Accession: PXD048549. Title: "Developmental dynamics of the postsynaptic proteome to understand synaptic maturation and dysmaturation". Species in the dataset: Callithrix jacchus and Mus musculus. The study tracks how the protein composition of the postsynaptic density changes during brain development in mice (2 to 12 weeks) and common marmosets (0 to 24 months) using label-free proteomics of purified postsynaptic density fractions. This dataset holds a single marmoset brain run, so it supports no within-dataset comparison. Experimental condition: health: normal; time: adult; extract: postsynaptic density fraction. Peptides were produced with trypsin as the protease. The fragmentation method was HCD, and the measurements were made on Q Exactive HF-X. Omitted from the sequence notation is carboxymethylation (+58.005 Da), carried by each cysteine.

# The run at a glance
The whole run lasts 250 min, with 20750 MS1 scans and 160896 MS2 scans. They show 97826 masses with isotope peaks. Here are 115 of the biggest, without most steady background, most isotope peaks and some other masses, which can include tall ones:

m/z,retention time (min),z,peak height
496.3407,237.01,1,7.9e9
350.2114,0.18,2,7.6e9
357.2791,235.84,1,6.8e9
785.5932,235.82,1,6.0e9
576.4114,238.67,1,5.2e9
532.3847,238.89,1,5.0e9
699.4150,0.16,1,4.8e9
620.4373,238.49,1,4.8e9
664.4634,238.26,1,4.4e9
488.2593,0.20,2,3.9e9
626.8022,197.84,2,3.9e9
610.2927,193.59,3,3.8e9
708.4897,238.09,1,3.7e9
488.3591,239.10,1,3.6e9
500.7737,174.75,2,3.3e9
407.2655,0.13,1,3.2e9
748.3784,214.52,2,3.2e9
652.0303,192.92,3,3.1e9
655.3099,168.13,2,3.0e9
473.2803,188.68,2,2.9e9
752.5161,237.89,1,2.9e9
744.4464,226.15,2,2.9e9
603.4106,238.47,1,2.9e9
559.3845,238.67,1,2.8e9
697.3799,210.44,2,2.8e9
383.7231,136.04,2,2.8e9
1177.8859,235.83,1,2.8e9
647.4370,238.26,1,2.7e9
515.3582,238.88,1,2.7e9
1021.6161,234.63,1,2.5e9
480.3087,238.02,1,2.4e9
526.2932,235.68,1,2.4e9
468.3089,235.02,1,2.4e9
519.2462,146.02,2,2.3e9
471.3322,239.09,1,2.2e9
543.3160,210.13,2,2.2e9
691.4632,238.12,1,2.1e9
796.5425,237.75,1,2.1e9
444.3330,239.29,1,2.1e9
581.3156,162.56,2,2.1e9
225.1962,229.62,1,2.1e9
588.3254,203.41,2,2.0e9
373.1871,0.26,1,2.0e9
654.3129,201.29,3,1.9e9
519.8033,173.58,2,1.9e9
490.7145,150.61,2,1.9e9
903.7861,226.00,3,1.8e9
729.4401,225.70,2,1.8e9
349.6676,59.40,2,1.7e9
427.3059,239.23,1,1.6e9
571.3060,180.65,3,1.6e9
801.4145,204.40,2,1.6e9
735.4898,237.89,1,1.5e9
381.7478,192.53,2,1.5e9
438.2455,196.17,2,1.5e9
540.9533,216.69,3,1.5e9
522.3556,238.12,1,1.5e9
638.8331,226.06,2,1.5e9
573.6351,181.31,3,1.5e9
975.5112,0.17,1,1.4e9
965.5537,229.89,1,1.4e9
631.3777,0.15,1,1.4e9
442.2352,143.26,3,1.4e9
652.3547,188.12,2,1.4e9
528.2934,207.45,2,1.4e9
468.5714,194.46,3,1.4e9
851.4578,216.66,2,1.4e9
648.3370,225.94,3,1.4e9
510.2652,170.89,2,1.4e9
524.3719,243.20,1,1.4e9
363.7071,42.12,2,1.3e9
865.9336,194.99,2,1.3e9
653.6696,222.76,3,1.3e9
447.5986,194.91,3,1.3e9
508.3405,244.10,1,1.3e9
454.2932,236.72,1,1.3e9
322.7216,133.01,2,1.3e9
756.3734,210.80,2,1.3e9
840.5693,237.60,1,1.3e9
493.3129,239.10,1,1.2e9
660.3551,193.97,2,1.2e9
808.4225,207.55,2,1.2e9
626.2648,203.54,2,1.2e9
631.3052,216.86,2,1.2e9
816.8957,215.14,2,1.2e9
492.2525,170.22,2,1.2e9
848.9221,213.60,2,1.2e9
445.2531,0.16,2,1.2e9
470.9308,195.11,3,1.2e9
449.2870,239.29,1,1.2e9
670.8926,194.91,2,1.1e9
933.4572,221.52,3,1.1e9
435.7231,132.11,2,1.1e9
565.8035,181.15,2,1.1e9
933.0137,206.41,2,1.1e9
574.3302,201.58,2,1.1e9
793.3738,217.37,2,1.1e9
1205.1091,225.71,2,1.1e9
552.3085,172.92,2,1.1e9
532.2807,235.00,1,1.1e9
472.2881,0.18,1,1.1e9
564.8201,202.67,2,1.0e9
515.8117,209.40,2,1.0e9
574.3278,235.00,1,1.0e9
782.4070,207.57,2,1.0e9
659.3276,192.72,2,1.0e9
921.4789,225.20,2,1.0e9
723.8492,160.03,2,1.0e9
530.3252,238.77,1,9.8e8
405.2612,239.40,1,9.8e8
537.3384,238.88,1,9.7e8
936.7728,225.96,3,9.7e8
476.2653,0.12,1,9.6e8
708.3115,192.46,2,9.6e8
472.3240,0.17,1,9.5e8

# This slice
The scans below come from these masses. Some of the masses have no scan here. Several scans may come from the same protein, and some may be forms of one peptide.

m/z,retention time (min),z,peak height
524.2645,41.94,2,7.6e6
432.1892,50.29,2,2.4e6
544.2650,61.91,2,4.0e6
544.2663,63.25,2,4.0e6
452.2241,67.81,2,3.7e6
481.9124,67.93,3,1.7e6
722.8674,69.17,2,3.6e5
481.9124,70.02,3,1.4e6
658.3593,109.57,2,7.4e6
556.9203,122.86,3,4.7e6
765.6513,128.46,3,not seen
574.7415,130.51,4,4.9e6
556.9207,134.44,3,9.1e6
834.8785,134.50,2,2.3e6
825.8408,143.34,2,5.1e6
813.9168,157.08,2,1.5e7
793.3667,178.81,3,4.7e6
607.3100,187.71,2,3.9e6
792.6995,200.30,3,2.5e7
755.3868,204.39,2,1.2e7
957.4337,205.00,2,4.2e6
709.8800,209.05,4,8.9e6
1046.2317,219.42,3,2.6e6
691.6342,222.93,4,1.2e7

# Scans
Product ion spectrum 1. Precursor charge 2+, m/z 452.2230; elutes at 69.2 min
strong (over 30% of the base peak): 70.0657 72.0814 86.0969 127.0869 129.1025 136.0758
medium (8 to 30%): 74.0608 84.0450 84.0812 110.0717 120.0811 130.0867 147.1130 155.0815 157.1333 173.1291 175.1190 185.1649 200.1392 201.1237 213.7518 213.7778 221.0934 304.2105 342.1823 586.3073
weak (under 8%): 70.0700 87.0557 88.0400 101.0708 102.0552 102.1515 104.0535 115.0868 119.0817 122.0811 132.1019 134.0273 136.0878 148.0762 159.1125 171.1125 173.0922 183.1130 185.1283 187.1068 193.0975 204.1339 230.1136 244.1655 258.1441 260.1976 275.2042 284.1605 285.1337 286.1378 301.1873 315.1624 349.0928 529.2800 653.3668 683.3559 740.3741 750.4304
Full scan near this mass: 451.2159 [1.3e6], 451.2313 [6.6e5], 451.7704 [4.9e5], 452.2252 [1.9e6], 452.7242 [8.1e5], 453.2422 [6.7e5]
Ion assignments: 147.1130 (y1), 244.1655 (y2), 301.1873 (y3), 529.2800 (y5), 586.3073 (y6), 683.3559 (y7), 342.1823 (y7++), 740.3741 (y8), 221.0934 (b2), 129.1025 (y1-H2O), 130.0867 (y1-NH3), 284.1605 (y3-NH3), 193.0975 (a2), 70.0657 (P immonium), 84.0812 (K-NH3 immonium), 104.0535 (M immonium), 136.0758 (Y immonium)
First choice: YGPGPMGPK - high
From: Bassoon presynaptic cytomatrix protein (BSN, F6T4B8)

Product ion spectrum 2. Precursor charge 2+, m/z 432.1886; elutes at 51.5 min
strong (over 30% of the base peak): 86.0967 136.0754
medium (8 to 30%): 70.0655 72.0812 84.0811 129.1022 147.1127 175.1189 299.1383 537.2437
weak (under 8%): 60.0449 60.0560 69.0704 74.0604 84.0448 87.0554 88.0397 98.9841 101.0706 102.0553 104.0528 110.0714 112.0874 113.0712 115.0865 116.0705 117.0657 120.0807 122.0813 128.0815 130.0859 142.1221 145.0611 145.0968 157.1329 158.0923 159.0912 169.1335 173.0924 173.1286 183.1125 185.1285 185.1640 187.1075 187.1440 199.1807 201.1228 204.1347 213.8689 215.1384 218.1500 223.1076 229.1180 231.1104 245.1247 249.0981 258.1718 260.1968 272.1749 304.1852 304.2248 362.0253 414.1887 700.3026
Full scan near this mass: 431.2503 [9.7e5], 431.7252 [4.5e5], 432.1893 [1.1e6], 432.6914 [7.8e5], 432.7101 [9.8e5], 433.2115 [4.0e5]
Ion assignments: 175.1189 (y1), 537.2437 (y5), 700.3026 (y6), 158.0923 (y1-NH3), 245.1247 (y2-NH3), 299.1383 (a2), 60.0449 (S immonium), 104.0528 (M immonium), 112.0874 (R-NH3 immonium), 136.0754 (Y immonium)
First choice: YYGMSSR - fairly high
From: Bassoon presynaptic cytomatrix protein (BSN, F6T4B8)

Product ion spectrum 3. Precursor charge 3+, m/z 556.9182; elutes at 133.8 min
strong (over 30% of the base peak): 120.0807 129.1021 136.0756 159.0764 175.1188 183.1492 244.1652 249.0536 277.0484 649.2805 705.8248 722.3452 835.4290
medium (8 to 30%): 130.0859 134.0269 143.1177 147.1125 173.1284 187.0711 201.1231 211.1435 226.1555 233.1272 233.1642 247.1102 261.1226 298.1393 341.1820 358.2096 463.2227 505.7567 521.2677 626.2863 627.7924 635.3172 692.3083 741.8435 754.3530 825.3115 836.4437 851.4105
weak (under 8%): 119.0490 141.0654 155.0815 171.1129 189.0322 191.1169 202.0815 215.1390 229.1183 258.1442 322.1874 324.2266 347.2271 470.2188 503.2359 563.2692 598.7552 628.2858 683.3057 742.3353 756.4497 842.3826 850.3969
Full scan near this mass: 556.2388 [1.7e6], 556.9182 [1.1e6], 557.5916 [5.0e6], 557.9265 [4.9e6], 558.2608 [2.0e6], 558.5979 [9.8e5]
Ion assignments: 175.1188 (y1), 463.2227 (y5), 626.2863 (y6), 505.7567 (y9++), 563.2692 (y10++), 627.7924 (y11++), 692.3083 (y12++), 741.8435 (y13++), 187.0711 (b2), 722.3452 (y7-NH3), 683.3057 (y12-H2O++), 159.0764 (a2), 258.1442 (a3), 202.0815 (internal GGS), 136.0756 (Y immonium)
First choice: DAVEEDDRIYGGSSR - high
From: Bassoon presynaptic cytomatrix protein (BSN, F6T4B8)

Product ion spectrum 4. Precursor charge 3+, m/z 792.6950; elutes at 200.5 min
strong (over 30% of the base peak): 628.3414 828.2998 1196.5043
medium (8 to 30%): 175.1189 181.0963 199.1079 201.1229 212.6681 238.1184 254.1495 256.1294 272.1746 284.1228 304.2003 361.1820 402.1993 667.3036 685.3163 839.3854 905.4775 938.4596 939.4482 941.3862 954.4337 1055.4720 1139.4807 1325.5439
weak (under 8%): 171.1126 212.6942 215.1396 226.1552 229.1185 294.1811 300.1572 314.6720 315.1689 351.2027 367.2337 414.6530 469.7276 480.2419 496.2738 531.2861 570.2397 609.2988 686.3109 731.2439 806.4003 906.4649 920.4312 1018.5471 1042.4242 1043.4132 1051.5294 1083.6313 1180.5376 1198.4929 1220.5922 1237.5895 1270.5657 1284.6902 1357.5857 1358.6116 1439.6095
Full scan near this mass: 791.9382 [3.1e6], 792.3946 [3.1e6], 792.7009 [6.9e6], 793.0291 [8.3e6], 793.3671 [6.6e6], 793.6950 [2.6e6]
Ion assignments: 175.1189 (y1), 570.2397 (y4), 731.2439 (y5), 828.2998 (y6), 414.6530 (y6++), 941.3862 (y7), 1042.4242 (y8), 1139.4807 (y9), 1196.5043 (y10), 1325.5439 (y11), 402.1993 (b4), 685.3163 (b7), 839.3854 (b9), 938.4596 (b10), 469.7276 (b10++), 1051.5294 (b11), 1237.5895 (b13), 256.1294 (b3-NH3), 667.3036 (b7-H2O), 920.4312 (b10-H2O), 1220.5922 (b13-NH3), 171.1126 (internal PT-CO), 181.0963 (internal PT-H2O), 199.1079 (internal PT), 215.1396 (internal TL), 254.1495 (internal PGV), 284.1228 (internal EPG), 300.1572 (internal LEG), 367.2337 (internal PGVL), 496.2738 (internal PGVLE)
First choice: SGKEPGEPGVLEGPTLPCCYAR - fairly high
From: Bassoon presynaptic cytomatrix protein (BSN, F6T4B8)

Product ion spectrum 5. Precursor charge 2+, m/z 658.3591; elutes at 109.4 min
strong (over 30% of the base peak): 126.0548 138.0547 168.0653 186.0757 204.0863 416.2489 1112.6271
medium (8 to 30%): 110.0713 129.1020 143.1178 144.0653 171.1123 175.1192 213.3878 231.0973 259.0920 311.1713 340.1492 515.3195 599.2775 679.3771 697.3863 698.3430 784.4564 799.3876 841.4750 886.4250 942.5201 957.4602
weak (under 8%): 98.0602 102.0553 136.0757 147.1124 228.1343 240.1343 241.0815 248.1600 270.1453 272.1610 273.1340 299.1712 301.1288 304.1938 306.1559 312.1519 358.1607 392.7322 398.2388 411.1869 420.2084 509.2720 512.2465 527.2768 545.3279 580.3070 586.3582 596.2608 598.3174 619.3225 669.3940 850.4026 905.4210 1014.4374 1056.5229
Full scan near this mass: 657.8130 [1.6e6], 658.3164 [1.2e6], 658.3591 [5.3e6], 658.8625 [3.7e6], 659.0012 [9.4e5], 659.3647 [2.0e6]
Ion assignments: 147.1124 (y1), 248.1600 (y2), 416.2489 (y4), 515.3195 (y5), 586.3582 (y6), 784.4564 (y8), 392.7322 (y8++), 841.4750 (y9), 942.5201 (y10), 171.1123 (b2), 272.1610 (b3), 527.2768 (b6), 598.3174 (b7), 697.3863 (b8), 129.1020 (y1-H2O), 398.2388 (y4-H2O), 669.3940 (y7-H2O), 311.1713 (b4-H2O), 509.2720 (b6-H2O), 580.3070 (b7-H2O), 679.3771 (b8-H2O), 143.1178 (a2), 138.0547 (HexNAc fragment oxonium), 144.0653 (HexNAc fragment oxonium), 168.0653 (HexNAc-2H2O oxonium), 186.0757 (HexNAc-H2O oxonium), 204.0863 (HexNAc oxonium), 1112.6271 (Y0), 270.1453 (internal PTA)
First choice: GLTGPTAVPATK with O-linked sugar of composition HexNAc1 (+203.079 Da) (unlocalised) - fairly high
From: Bassoon presynaptic cytomatrix protein (BSN, F6T4B8)

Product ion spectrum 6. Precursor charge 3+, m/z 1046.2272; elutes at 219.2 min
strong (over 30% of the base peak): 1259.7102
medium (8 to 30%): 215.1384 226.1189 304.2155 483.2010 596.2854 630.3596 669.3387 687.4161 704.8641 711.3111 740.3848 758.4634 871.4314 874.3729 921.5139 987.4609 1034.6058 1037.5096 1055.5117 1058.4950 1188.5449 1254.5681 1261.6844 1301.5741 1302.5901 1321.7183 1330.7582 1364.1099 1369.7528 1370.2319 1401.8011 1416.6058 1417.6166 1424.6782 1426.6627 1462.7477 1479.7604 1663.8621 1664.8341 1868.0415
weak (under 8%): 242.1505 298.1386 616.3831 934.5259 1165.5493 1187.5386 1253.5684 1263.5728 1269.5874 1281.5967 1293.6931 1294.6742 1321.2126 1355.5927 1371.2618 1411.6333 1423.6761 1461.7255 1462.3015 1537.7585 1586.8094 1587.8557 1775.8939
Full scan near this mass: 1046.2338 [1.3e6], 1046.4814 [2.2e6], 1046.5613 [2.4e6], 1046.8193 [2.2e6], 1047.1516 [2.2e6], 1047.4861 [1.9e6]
Ion assignments: 616.3831 (y5), 687.4161 (y6), 758.4634 (y7), 921.5139 (y8), 1034.6058 (y9), 1259.7102 (y11), 630.3596 (y11++), 1330.7582 (y12), 1401.8011 (y13), 1868.0415 (y18), 934.5259 (y18++), 1321.2126 (y25++), 1369.7528 (y26++), 215.1384 (b2), 1479.7604 (b14), 740.3848 (b14++), 242.1505 (internal LAG), 1321.7183 (y25++ isotope)
First choice: TLPSPPPEEAHLPLAGQAAPQLYAASLLQR - fairly high
From: Bassoon presynaptic cytomatrix protein (BSN, F6T4B8)

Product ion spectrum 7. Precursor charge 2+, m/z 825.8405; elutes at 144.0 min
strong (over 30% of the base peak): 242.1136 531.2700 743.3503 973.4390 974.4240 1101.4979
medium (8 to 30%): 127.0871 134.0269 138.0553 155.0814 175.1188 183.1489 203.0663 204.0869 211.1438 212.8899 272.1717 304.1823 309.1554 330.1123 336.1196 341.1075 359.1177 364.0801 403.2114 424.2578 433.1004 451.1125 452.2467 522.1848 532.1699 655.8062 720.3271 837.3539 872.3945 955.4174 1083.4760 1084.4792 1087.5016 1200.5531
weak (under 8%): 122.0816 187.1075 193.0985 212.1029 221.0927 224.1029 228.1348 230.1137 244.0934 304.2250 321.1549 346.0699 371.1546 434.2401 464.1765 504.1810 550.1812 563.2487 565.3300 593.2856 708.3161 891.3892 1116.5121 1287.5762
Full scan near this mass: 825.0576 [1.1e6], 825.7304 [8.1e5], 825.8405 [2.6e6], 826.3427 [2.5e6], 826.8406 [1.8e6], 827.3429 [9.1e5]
Ion assignments: 175.1188 (y1), 272.1717 (y2), 403.2114 (y3), 531.2700 (y4), 743.3503 (y6), 872.3945 (y7), 973.4390 (y8), 1101.4979 (y9), 203.0663 (b2), 364.0801 (b3), 451.1125 (b4), 550.1812 (b5), 1084.4792 (y9-NH3), 346.0699 (b3-H2O), 433.1004 (b4-H2O), 532.1699 (b5-H2O), 522.1848 (a5), 187.1075 (internal SV), 212.1029 (internal QT-H2O), 228.1348 (internal VQ), 230.1137 (internal QT), 244.0934 (internal DQ)
First choice: SDCSVQTEPDQMPR - high
From: Bassoon presynaptic cytomatrix protein (BSN, F6T4B8)

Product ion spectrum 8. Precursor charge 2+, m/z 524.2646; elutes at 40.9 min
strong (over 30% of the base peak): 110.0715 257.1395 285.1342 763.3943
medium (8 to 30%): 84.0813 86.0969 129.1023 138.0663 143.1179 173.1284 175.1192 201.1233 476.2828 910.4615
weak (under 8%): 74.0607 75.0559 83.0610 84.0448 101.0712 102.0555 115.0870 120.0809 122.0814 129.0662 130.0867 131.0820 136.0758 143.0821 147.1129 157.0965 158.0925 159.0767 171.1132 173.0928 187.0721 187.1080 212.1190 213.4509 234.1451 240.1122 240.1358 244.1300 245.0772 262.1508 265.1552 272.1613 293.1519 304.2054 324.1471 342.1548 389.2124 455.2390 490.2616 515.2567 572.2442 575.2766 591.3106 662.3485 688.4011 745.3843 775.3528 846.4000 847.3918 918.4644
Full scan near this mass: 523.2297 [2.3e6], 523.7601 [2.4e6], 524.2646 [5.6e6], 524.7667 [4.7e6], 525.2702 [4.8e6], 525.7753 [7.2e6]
Ion assignments: 175.1192 (y1), 476.2828 (y4), 591.3106 (y5), 662.3485 (y6), 763.3943 (y7), 910.4615 (y8), 285.1342 (b2), 572.2442 (b5), 158.0925 (y1-NH3), 745.3843 (y7-H2O), 257.1395 (a2), 515.2567 (precursor-H2O++), 159.0767 (internal AD-CO), 173.0928 (internal TA), 187.0721 (internal AD), 74.0607 (T immonium), 86.0969 (L/I immonium), 110.0715 (H immonium), 120.0809 (F immonium)
First choice: HFTADSTLR - high
From: Bassoon presynaptic cytomatrix protein (BSN, F6T4B8)

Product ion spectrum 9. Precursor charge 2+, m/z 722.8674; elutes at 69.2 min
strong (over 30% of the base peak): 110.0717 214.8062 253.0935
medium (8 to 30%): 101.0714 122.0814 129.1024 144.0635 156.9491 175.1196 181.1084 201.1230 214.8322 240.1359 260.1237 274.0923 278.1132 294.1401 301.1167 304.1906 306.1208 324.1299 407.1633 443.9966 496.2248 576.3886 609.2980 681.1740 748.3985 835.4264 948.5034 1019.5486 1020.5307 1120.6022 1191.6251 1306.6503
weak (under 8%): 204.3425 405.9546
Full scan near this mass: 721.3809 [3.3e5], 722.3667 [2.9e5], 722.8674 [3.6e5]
Ion assignments: 175.1196 (y1), 748.3985 (y8), 835.4264 (y9), 948.5034 (y10), 1019.5486 (y11), 1120.6022 (y12), 1191.6251 (y13), 1306.6503 (y14), 253.0935 (b2), 324.1299 (b3), 496.2248 (b5), 609.2980 (b6), 306.1208 (b3-H2O), 407.1633 (b4-H2O), 201.1230 (internal LS), 260.1237 (internal STA), 110.0717 (H immonium)
First choice: HDATALSSTAAATAR picked at isotope +1 - high
From: Bassoon presynaptic cytomatrix protein (BSN, F6T4B8)

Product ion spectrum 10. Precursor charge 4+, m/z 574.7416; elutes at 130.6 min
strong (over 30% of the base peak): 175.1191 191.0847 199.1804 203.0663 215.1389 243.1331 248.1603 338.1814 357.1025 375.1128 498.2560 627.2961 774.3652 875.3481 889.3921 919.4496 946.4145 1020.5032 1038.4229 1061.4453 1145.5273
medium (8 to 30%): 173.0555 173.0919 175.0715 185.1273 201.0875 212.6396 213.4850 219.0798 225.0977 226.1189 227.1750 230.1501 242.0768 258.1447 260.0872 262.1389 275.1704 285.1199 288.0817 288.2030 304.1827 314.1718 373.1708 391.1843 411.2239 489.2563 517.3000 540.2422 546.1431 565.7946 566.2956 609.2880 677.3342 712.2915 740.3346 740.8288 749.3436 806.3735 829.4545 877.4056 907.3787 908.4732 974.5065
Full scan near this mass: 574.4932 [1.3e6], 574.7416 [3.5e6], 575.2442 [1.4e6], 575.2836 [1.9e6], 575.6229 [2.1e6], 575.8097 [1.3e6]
Ion assignments: 175.1191 (y1), 338.1814 (y2), 540.2422 (y4), 712.2915 (y6), 875.3481 (y7), 1038.4229 (y8), 219.0798 (b2), 191.0847 (a2)
First choice: SMESN(deam)GRPASTHYYGDSDYR picked at isotope +2 - fairly high
From: Bassoon presynaptic cytomatrix protein (BSN, F6T4B8)

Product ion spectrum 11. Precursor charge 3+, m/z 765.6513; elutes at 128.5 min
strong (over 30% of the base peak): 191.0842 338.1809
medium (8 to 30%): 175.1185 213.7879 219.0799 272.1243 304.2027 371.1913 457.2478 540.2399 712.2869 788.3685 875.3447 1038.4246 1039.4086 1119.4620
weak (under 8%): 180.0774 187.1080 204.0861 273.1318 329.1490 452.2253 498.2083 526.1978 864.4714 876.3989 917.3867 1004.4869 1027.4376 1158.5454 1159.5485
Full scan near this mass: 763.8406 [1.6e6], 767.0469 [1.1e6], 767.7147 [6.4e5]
Ion assignments: 175.1185 (y1), 338.1809 (y2), 540.2399 (y4), 712.2869 (y6), 875.3447 (y7), 1038.4246 (y8), 219.0799 (b2), 1119.4620 (b11), 191.0842 (a2)
First choice: SMESN(deam)GRPASTHYYGDSDYR picked at isotope +1 - fairly high
From: Bassoon presynaptic cytomatrix protein (BSN, F6T4B8)

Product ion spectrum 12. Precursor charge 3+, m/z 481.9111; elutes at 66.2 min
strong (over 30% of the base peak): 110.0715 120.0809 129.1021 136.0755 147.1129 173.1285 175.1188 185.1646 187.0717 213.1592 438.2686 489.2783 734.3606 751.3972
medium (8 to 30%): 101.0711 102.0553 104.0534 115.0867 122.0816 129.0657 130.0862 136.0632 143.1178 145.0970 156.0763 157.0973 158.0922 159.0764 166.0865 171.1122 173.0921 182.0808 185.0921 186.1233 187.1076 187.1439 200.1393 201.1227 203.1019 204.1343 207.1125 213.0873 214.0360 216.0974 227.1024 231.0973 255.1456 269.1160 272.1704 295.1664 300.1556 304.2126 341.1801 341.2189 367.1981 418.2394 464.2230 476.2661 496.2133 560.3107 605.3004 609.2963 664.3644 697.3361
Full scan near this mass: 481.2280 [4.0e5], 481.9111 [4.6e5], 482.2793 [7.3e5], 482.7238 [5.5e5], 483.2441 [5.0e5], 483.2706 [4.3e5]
Ion assignments: 175.1188 (y1), 418.2394 (y4), 489.2783 (y5), 560.3107 (y6), 496.2133 (b5), 609.2963 (b6), 158.0922 (y1-NH3), 110.0715 (H immonium)
First choice: HDATALSSTAAATAR - fairly high
From: Bassoon presynaptic cytomatrix protein (BSN, F6T4B8)

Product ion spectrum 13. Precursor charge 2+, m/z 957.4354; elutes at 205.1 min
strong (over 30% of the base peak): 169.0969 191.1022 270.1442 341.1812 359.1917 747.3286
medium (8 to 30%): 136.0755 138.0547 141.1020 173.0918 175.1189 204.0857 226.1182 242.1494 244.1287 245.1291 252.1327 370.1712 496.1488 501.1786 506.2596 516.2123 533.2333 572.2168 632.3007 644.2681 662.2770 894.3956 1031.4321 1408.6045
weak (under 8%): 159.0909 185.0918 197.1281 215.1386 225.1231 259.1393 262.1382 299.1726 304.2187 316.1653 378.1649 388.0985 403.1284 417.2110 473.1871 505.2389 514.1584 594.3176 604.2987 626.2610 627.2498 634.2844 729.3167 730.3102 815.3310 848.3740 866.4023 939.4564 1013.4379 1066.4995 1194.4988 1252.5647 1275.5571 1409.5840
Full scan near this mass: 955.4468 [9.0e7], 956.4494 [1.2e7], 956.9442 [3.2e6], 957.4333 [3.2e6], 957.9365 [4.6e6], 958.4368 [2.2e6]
Ion assignments: 191.1022 (y2), 262.1382 (y3), 359.1917 (y4), 506.2596 (y5), 1252.5647 (y12), 242.1494 (b2), 299.1726 (b3), 662.2770 (b6), 1031.4321 (b10), 1194.4988 (b11), 1408.6045 (b13), 173.0918 (y2-H2O), 244.1287 (y3-H2O), 341.1812 (y4-H2O), 225.1231 (b2-NH3), 644.2681 (b6-H2O), 1013.4379 (b10-H2O), 1275.5571 (b12-H2O), 634.2844 (a6), 141.1020 (internal PA-CO), 169.0969 (internal PA), 185.0918 (internal PS), 245.1291 (internal FP), 252.1327 (internal PAT-H2O), 270.1442 (internal PAT), 316.1653 (internal FPA), 370.1712 (internal PSGQ), 378.1649 (internal YVD), 417.2110 (internal FPAT), 533.2333 (internal PSGQY), 632.3007 (internal PSGQYV), 136.0755 (Y immonium)
First choice: LQGCTTPSGQYVDFPATA - high
From: Bassoon presynaptic cytomatrix protein (BSN, F6T4B8)

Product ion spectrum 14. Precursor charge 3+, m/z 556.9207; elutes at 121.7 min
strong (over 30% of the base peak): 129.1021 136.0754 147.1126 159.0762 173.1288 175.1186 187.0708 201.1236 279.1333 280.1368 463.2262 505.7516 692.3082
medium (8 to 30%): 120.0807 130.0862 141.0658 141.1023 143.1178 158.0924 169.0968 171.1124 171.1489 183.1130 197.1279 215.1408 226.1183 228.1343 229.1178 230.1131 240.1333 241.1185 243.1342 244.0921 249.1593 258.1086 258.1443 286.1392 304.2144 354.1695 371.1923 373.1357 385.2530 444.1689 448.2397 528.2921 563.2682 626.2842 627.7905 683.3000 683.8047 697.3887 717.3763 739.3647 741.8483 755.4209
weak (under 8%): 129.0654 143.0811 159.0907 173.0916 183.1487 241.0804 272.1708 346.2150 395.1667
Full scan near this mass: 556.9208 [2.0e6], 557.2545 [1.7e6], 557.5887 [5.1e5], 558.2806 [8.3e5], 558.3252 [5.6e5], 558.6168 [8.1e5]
The same precursor as scan 3, but 12 min earlier. The peaks in common include scan 3's y1, y5, y6, y9++, y10++, y11++, y12++ and y13++.
Ion assignments: 175.1186 (y1), 463.2262 (y5), 626.2842 (y6), 739.3647 (y7), 448.2397 (y8++), 505.7516 (y9++), 563.2682 (y10++), 627.7905 (y11++), 692.3082 (y12++), 741.8483 (y13++), 187.0708 (b2), 286.1392 (b3), 158.0924 (y1-NH3), 683.3000 (y12-H2O++), 683.8047 (y12-NH3++), 159.0762 (a2), 258.1443 (a3), 143.1178 (internal AV-CO), 171.1124 (internal AV), 201.1236 (internal VE-CO), 229.1178 (internal VE), 136.0754 (Y immonium)
First choice: DAVEEDDRIYGGSSR - high
From: Bassoon presynaptic cytomatrix protein (BSN, F6T4B8)

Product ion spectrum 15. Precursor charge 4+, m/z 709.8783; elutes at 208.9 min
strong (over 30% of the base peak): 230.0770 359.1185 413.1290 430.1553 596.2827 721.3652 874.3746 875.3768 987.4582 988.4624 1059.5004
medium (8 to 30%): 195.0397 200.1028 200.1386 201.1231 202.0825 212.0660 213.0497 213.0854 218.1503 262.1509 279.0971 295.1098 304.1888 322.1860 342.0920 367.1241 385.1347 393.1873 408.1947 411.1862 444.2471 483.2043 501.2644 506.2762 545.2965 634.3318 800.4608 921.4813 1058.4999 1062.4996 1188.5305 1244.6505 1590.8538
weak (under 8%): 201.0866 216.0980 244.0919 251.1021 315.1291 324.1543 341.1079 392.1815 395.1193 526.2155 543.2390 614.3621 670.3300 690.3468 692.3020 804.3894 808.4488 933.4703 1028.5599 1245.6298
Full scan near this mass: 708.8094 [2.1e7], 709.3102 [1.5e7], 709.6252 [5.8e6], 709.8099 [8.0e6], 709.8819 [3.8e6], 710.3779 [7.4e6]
Ion assignments: 262.1509 (y2), 393.1873 (y3), 506.2762 (y4), 634.3318 (y5), 721.3652 (y6), 921.4813 (y8), 808.4488 (b7), 1590.8538 (b14)
First choice: KKPDPLEIGYQAHLPPESLSQLMSR picked at isotope +2 - fairly high
From: Bassoon presynaptic cytomatrix protein (BSN, F6T4B8)

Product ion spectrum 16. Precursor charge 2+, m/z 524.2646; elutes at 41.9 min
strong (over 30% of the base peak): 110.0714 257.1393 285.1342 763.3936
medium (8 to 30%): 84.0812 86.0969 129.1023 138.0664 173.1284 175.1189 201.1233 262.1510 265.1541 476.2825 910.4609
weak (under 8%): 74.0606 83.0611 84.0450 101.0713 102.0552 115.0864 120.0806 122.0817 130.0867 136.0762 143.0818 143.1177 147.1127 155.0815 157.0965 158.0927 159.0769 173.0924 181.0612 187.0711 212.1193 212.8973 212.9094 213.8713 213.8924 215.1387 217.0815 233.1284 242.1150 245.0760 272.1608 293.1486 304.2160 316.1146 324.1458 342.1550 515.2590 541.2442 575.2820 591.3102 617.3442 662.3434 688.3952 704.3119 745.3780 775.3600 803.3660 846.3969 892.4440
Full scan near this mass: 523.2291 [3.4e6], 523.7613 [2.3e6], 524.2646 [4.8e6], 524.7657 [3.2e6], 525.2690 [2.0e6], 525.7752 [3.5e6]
The same precursor as scan 8. Recurring here: scan 8's b2, y1, y4, y5, y6, y7 and y8.
Ion assignments: 175.1189 (y1), 476.2825 (y4), 591.3102 (y5), 662.3434 (y6), 763.3936 (y7), 910.4609 (y8), 285.1342 (b2), 158.0927 (y1-NH3), 745.3780 (y7-H2O), 892.4440 (y8-H2O), 257.1393 (a2), 515.2590 (precursor-H2O++), 155.0815 (internal TA-H2O), 159.0769 (internal AD-CO), 173.0924 (internal TA), 187.0711 (internal AD), 215.1387 (internal TL), 74.0606 (T immonium), 86.0969 (L/I immonium), 110.0714 (H immonium), 120.0806 (F immonium)
First choice: HFTADSTLR - high
From: Bassoon presynaptic cytomatrix protein (BSN, F6T4B8)

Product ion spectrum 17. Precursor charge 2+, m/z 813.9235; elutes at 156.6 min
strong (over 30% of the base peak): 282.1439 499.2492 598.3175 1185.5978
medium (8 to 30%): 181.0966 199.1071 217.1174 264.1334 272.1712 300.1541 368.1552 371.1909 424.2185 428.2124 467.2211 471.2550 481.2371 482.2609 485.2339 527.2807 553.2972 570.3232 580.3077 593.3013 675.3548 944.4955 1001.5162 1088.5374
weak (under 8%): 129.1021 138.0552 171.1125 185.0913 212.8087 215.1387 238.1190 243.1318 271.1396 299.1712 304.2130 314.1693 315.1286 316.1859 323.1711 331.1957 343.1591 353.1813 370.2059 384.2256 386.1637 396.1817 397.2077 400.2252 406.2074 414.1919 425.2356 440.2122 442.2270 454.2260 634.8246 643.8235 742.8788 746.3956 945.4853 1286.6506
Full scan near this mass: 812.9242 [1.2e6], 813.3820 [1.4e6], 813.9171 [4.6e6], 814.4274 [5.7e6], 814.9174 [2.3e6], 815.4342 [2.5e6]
Ion assignments: 272.1712 (y2), 400.2252 (y3), 675.3548 (y5), 746.3956 (y6), 944.4955 (y8), 1001.5162 (y9), 1088.5374 (y10), 1185.5978 (y11), 593.3013 (y11++), 1286.6506 (y12), 643.8235 (y12++), 742.8788 (y14++), 442.2270 (b5), 634.8246 (y12-H2O++), 323.1711 (b4-H2O), 424.2185 (b5-H2O), 282.1439 (internal PTT-H2O), 300.1541 (internal PTT), 343.1591 (internal TPSG), 371.1909 (internal APTT), 397.2077 (internal PTTP), 440.2122 (internal PSGPT)
First choice: AAPTTPSGPTAFQQPR - fairly high
From: Bassoon presynaptic cytomatrix protein (BSN, F6T4B8)

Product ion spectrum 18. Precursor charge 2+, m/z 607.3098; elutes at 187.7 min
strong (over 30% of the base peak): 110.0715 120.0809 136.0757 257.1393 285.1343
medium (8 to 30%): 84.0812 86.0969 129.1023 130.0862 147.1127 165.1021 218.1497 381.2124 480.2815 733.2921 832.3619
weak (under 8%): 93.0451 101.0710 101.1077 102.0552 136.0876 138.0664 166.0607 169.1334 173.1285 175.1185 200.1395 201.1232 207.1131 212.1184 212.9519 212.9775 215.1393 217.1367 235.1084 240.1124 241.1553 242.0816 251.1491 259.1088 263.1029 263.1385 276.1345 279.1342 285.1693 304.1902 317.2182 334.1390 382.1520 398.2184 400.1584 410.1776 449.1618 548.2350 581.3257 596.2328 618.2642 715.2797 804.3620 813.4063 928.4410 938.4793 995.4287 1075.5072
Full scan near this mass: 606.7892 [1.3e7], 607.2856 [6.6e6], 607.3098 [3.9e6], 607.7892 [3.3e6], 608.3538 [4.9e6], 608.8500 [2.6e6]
Ion assignments: 147.1127 (y1), 317.2182 (y3), 480.2815 (y4), 581.3257 (y5), 938.4793 (y8), 276.1345 (b2), 129.1023 (y1-H2O), 130.0862 (y1-NH3), 259.1088 (b2-NH3), 84.0812 (K-NH3 immonium), 86.0969 (L/I immonium), 101.0710 (Q immonium), 101.1077 (K immonium), 102.0552 (E immonium), 120.0809 (F immonium), 136.0757 (Y immonium)
First choice: FQDEITYGLK - high
From: Bassoon presynaptic cytomatrix protein (BSN, F6T4B8)
Probably mixed in: HFDFADVYAK/2 at m/z 606.79, with 218.1497 (y2), 285.1343 (b2), 381.2124 (y3), 400.1584 (b3), 618.2642 (b5), 733.2921 (b6), 832.3619 (b7), 928.4410 (y8), 995.4287 (b8), 1075.5072 (y9)

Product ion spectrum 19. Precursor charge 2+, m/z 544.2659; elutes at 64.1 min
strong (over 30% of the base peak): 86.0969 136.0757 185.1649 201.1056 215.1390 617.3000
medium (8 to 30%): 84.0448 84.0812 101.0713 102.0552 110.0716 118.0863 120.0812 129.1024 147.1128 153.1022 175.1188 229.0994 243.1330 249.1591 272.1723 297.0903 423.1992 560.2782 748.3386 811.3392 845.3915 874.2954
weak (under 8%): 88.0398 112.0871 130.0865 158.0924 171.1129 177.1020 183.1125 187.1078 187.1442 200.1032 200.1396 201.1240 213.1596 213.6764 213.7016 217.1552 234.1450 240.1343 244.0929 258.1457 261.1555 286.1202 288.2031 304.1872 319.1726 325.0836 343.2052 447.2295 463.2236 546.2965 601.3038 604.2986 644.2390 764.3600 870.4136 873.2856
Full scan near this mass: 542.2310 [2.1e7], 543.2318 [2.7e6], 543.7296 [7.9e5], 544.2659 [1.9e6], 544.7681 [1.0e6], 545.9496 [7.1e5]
Ion assignments: 175.1188 (y1), 319.1726 (y3), 463.2236 (y5), 560.2782 (y6), 617.3000 (y7), 748.3386 (y8), 845.3915 (y9), 423.1992 (y9++), 243.1330 (b2), 158.0924 (y1-NH3), 215.1390 (a2), 286.1202 (internal PMG), 84.0448 (E-H2O immonium), 86.0969 (L/I immonium), 102.0552 (E immonium), 112.0871 (R-NH3 immonium)
First choice: LEPMGPGSSGR - high
From: Bassoon presynaptic cytomatrix protein (BSN, F6T4B8)

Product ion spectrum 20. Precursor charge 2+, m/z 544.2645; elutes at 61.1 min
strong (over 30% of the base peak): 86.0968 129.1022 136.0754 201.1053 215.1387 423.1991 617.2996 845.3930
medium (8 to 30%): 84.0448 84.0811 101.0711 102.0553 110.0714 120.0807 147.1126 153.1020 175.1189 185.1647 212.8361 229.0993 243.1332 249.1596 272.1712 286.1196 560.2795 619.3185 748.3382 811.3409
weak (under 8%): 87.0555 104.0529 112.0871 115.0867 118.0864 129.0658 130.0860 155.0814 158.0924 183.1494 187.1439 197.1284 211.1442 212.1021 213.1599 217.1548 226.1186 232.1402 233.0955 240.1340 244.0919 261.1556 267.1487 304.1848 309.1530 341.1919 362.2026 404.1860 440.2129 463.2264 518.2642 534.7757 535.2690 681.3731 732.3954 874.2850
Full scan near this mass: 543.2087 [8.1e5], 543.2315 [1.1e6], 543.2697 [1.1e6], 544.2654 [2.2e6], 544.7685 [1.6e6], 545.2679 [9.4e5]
The same precursor as scan 19, but 3 min earlier. Shared peaks include that scan's b2, y1, y5, y6, y7, y8, y9 and y9++.
Ion assignments: 175.1189 (y1), 232.1402 (y2), 463.2264 (y5), 560.2795 (y6), 617.2996 (y7), 309.1530 (y7++), 748.3382 (y8), 845.3930 (y9), 423.1991 (y9++), 243.1332 (b2), 158.0924 (y1-NH3), 215.1387 (a2), 155.0814 (internal GP), 201.1053 (internal PM-CO), 212.1021 (internal GPG), 229.0993 (internal PM), 286.1196 (internal PMG), 84.0448 (E-H2O immonium), 86.0968 (L/I immonium), 102.0553 (E immonium), 104.0529 (M immonium), 112.0871 (R-NH3 immonium)
First choice: LEPMGPGSSGR - high
From: Bassoon presynaptic cytomatrix protein (BSN, F6T4B8)

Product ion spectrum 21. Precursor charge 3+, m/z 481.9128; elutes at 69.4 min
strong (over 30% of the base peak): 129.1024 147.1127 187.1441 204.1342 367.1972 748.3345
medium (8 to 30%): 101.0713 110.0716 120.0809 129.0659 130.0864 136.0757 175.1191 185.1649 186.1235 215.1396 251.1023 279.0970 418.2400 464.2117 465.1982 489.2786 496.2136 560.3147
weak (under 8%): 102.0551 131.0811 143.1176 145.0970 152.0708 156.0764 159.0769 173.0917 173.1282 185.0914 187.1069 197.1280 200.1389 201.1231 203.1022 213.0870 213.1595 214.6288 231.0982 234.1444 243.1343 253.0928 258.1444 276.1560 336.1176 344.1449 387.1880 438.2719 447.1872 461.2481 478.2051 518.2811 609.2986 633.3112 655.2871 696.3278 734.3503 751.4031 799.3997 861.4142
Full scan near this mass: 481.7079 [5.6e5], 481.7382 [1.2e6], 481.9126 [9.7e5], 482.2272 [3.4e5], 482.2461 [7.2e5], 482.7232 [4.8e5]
Same precursor as scan 12, but 3 min later. Recurring here: scan 12's b5, b6, y1, y4, y5 and y6.
Ion assignments: 175.1191 (y1), 418.2400 (y4), 489.2786 (y5), 560.3147 (y6), 253.0928 (b2), 496.2136 (b5), 609.2986 (b6), 696.3278 (b7), 478.2051 (b5-H2O), 110.0716 (H immonium)
First choice: HDATALSSTAAATAR - fairly high
From: Bassoon presynaptic cytomatrix protein (BSN, F6T4B8)

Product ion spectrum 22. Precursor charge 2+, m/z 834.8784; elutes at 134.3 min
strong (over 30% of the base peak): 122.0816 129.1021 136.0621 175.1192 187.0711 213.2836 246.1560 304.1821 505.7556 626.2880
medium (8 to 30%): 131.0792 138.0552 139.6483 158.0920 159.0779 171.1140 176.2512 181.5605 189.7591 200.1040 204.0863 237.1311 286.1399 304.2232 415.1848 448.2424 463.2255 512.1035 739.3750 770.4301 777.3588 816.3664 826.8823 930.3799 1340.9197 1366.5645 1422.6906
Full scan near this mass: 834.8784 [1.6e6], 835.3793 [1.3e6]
Same neutral mass as scan 14, in a different charge state, but 13 min later. The peaks in common include that scan's b2, b3, y1, y5, y6, y7, y8++ and y9++.
Ion assignments: 175.1192 (y1), 463.2255 (y5), 626.2880 (y6), 739.3750 (y7), 448.2424 (y8++), 505.7556 (y9++), 777.3588 (y14++), 187.0711 (b2), 286.1399 (b3), 415.1848 (b4), 930.3799 (b8), 158.0920 (y1-NH3), 159.0779 (a2)
First choice: DAVEEDDRIYGGSSR - high
From: Bassoon presynaptic cytomatrix protein (BSN, F6T4B8)

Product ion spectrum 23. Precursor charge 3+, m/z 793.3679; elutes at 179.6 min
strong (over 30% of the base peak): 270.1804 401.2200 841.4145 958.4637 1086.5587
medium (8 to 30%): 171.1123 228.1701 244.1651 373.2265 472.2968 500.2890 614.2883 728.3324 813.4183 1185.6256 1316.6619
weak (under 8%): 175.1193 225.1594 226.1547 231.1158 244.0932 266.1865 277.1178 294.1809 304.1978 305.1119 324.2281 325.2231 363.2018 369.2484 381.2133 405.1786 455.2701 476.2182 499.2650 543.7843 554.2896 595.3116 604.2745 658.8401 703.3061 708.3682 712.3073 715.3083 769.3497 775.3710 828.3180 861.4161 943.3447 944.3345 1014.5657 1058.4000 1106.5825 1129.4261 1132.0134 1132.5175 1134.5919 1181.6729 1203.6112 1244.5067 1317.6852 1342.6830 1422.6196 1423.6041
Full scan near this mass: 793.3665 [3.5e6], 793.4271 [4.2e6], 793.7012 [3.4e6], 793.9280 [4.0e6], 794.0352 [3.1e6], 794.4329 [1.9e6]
Ion assignments: 175.1193 (y1), 828.3180 (y6), 769.3497 (y13++), 1316.6619 (b14-H2O), 658.8401 (b14-H2O++)
First choice: SGKEPGEPGVLEGPTLPCCYAR picked at isotope +2 - very low; else RLNDNGGLPPVSVDTEGSHDSNP picked at isotope +1 - very low
From: Bassoon presynaptic cytomatrix protein (BSN, F6T4B8), if the peptide is right

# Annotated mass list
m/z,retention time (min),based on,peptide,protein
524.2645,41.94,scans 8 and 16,HFTADSTLR,BSN
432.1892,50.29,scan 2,YYGMSSR,BSN
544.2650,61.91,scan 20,LEPMGPGSSGR,BSN
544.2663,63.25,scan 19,LEPMGPGSSGR,BSN
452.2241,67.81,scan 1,YGPGPMGPK,BSN
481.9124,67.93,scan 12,HDATALSSTAAATAR,BSN
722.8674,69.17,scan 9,HDATALSSTAAATAR picked at isotope +1,BSN
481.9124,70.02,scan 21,HDATALSSTAAATAR,BSN
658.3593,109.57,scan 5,GLTGPTAVPATK with O-linked sugar of composition HexNAc1 (+203.079 Da); the site is not settled,BSN
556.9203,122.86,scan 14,DAVEEDDRIYGGSSR,BSN
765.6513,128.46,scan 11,SMESN(deam)GRPASTHYYGDSDYR picked at isotope +1,BSN
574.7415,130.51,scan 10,SMESN(deam)GRPASTHYYGDSDYR picked at isotope +2,BSN
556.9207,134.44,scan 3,DAVEEDDRIYGGSSR,BSN
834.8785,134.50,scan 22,DAVEEDDRIYGGSSR,BSN
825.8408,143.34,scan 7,SDCSVQTEPDQMPR,BSN
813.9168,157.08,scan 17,AAPTTPSGPTAFQQPR,BSN
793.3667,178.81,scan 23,SGKEPGEPGVLEGPTLPCCYAR picked at isotope +2 (only a guess),"BSN, if the peptide is right"
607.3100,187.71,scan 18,FQDEITYGLK,BSN
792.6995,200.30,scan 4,SGKEPGEPGVLEGPTLPCCYAR,BSN
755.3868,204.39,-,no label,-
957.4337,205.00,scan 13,LQGCTTPSGQYVDFPATA,BSN
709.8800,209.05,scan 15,KKPDPLEIGYQAHLPPESLSQLMSR picked at isotope +2,BSN
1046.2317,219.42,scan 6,TLPSPPPEEAHLPLAGQAAPQLYAASLLQR,BSN
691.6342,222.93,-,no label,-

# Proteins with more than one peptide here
- Scans 1, 2, 3, 4, 5, 6, 7, 8, 9, 10, 11, 12, 13, 14, 15, 16, 17, 18, 19, 20, 21 and 22: 15 peptides of Bassoon presynaptic cytomatrix protein (BSN, F6T4B8). These scans cover residues 2650-2664, 2675-2688, 2766-2790, 2832-2840, 2901-2942, 3027-3060, 3260-3292, 3313-3332, 3340-3348, 3410-3419 and 3428-3449 of its 3934 residues. Scan 23 may belong here too.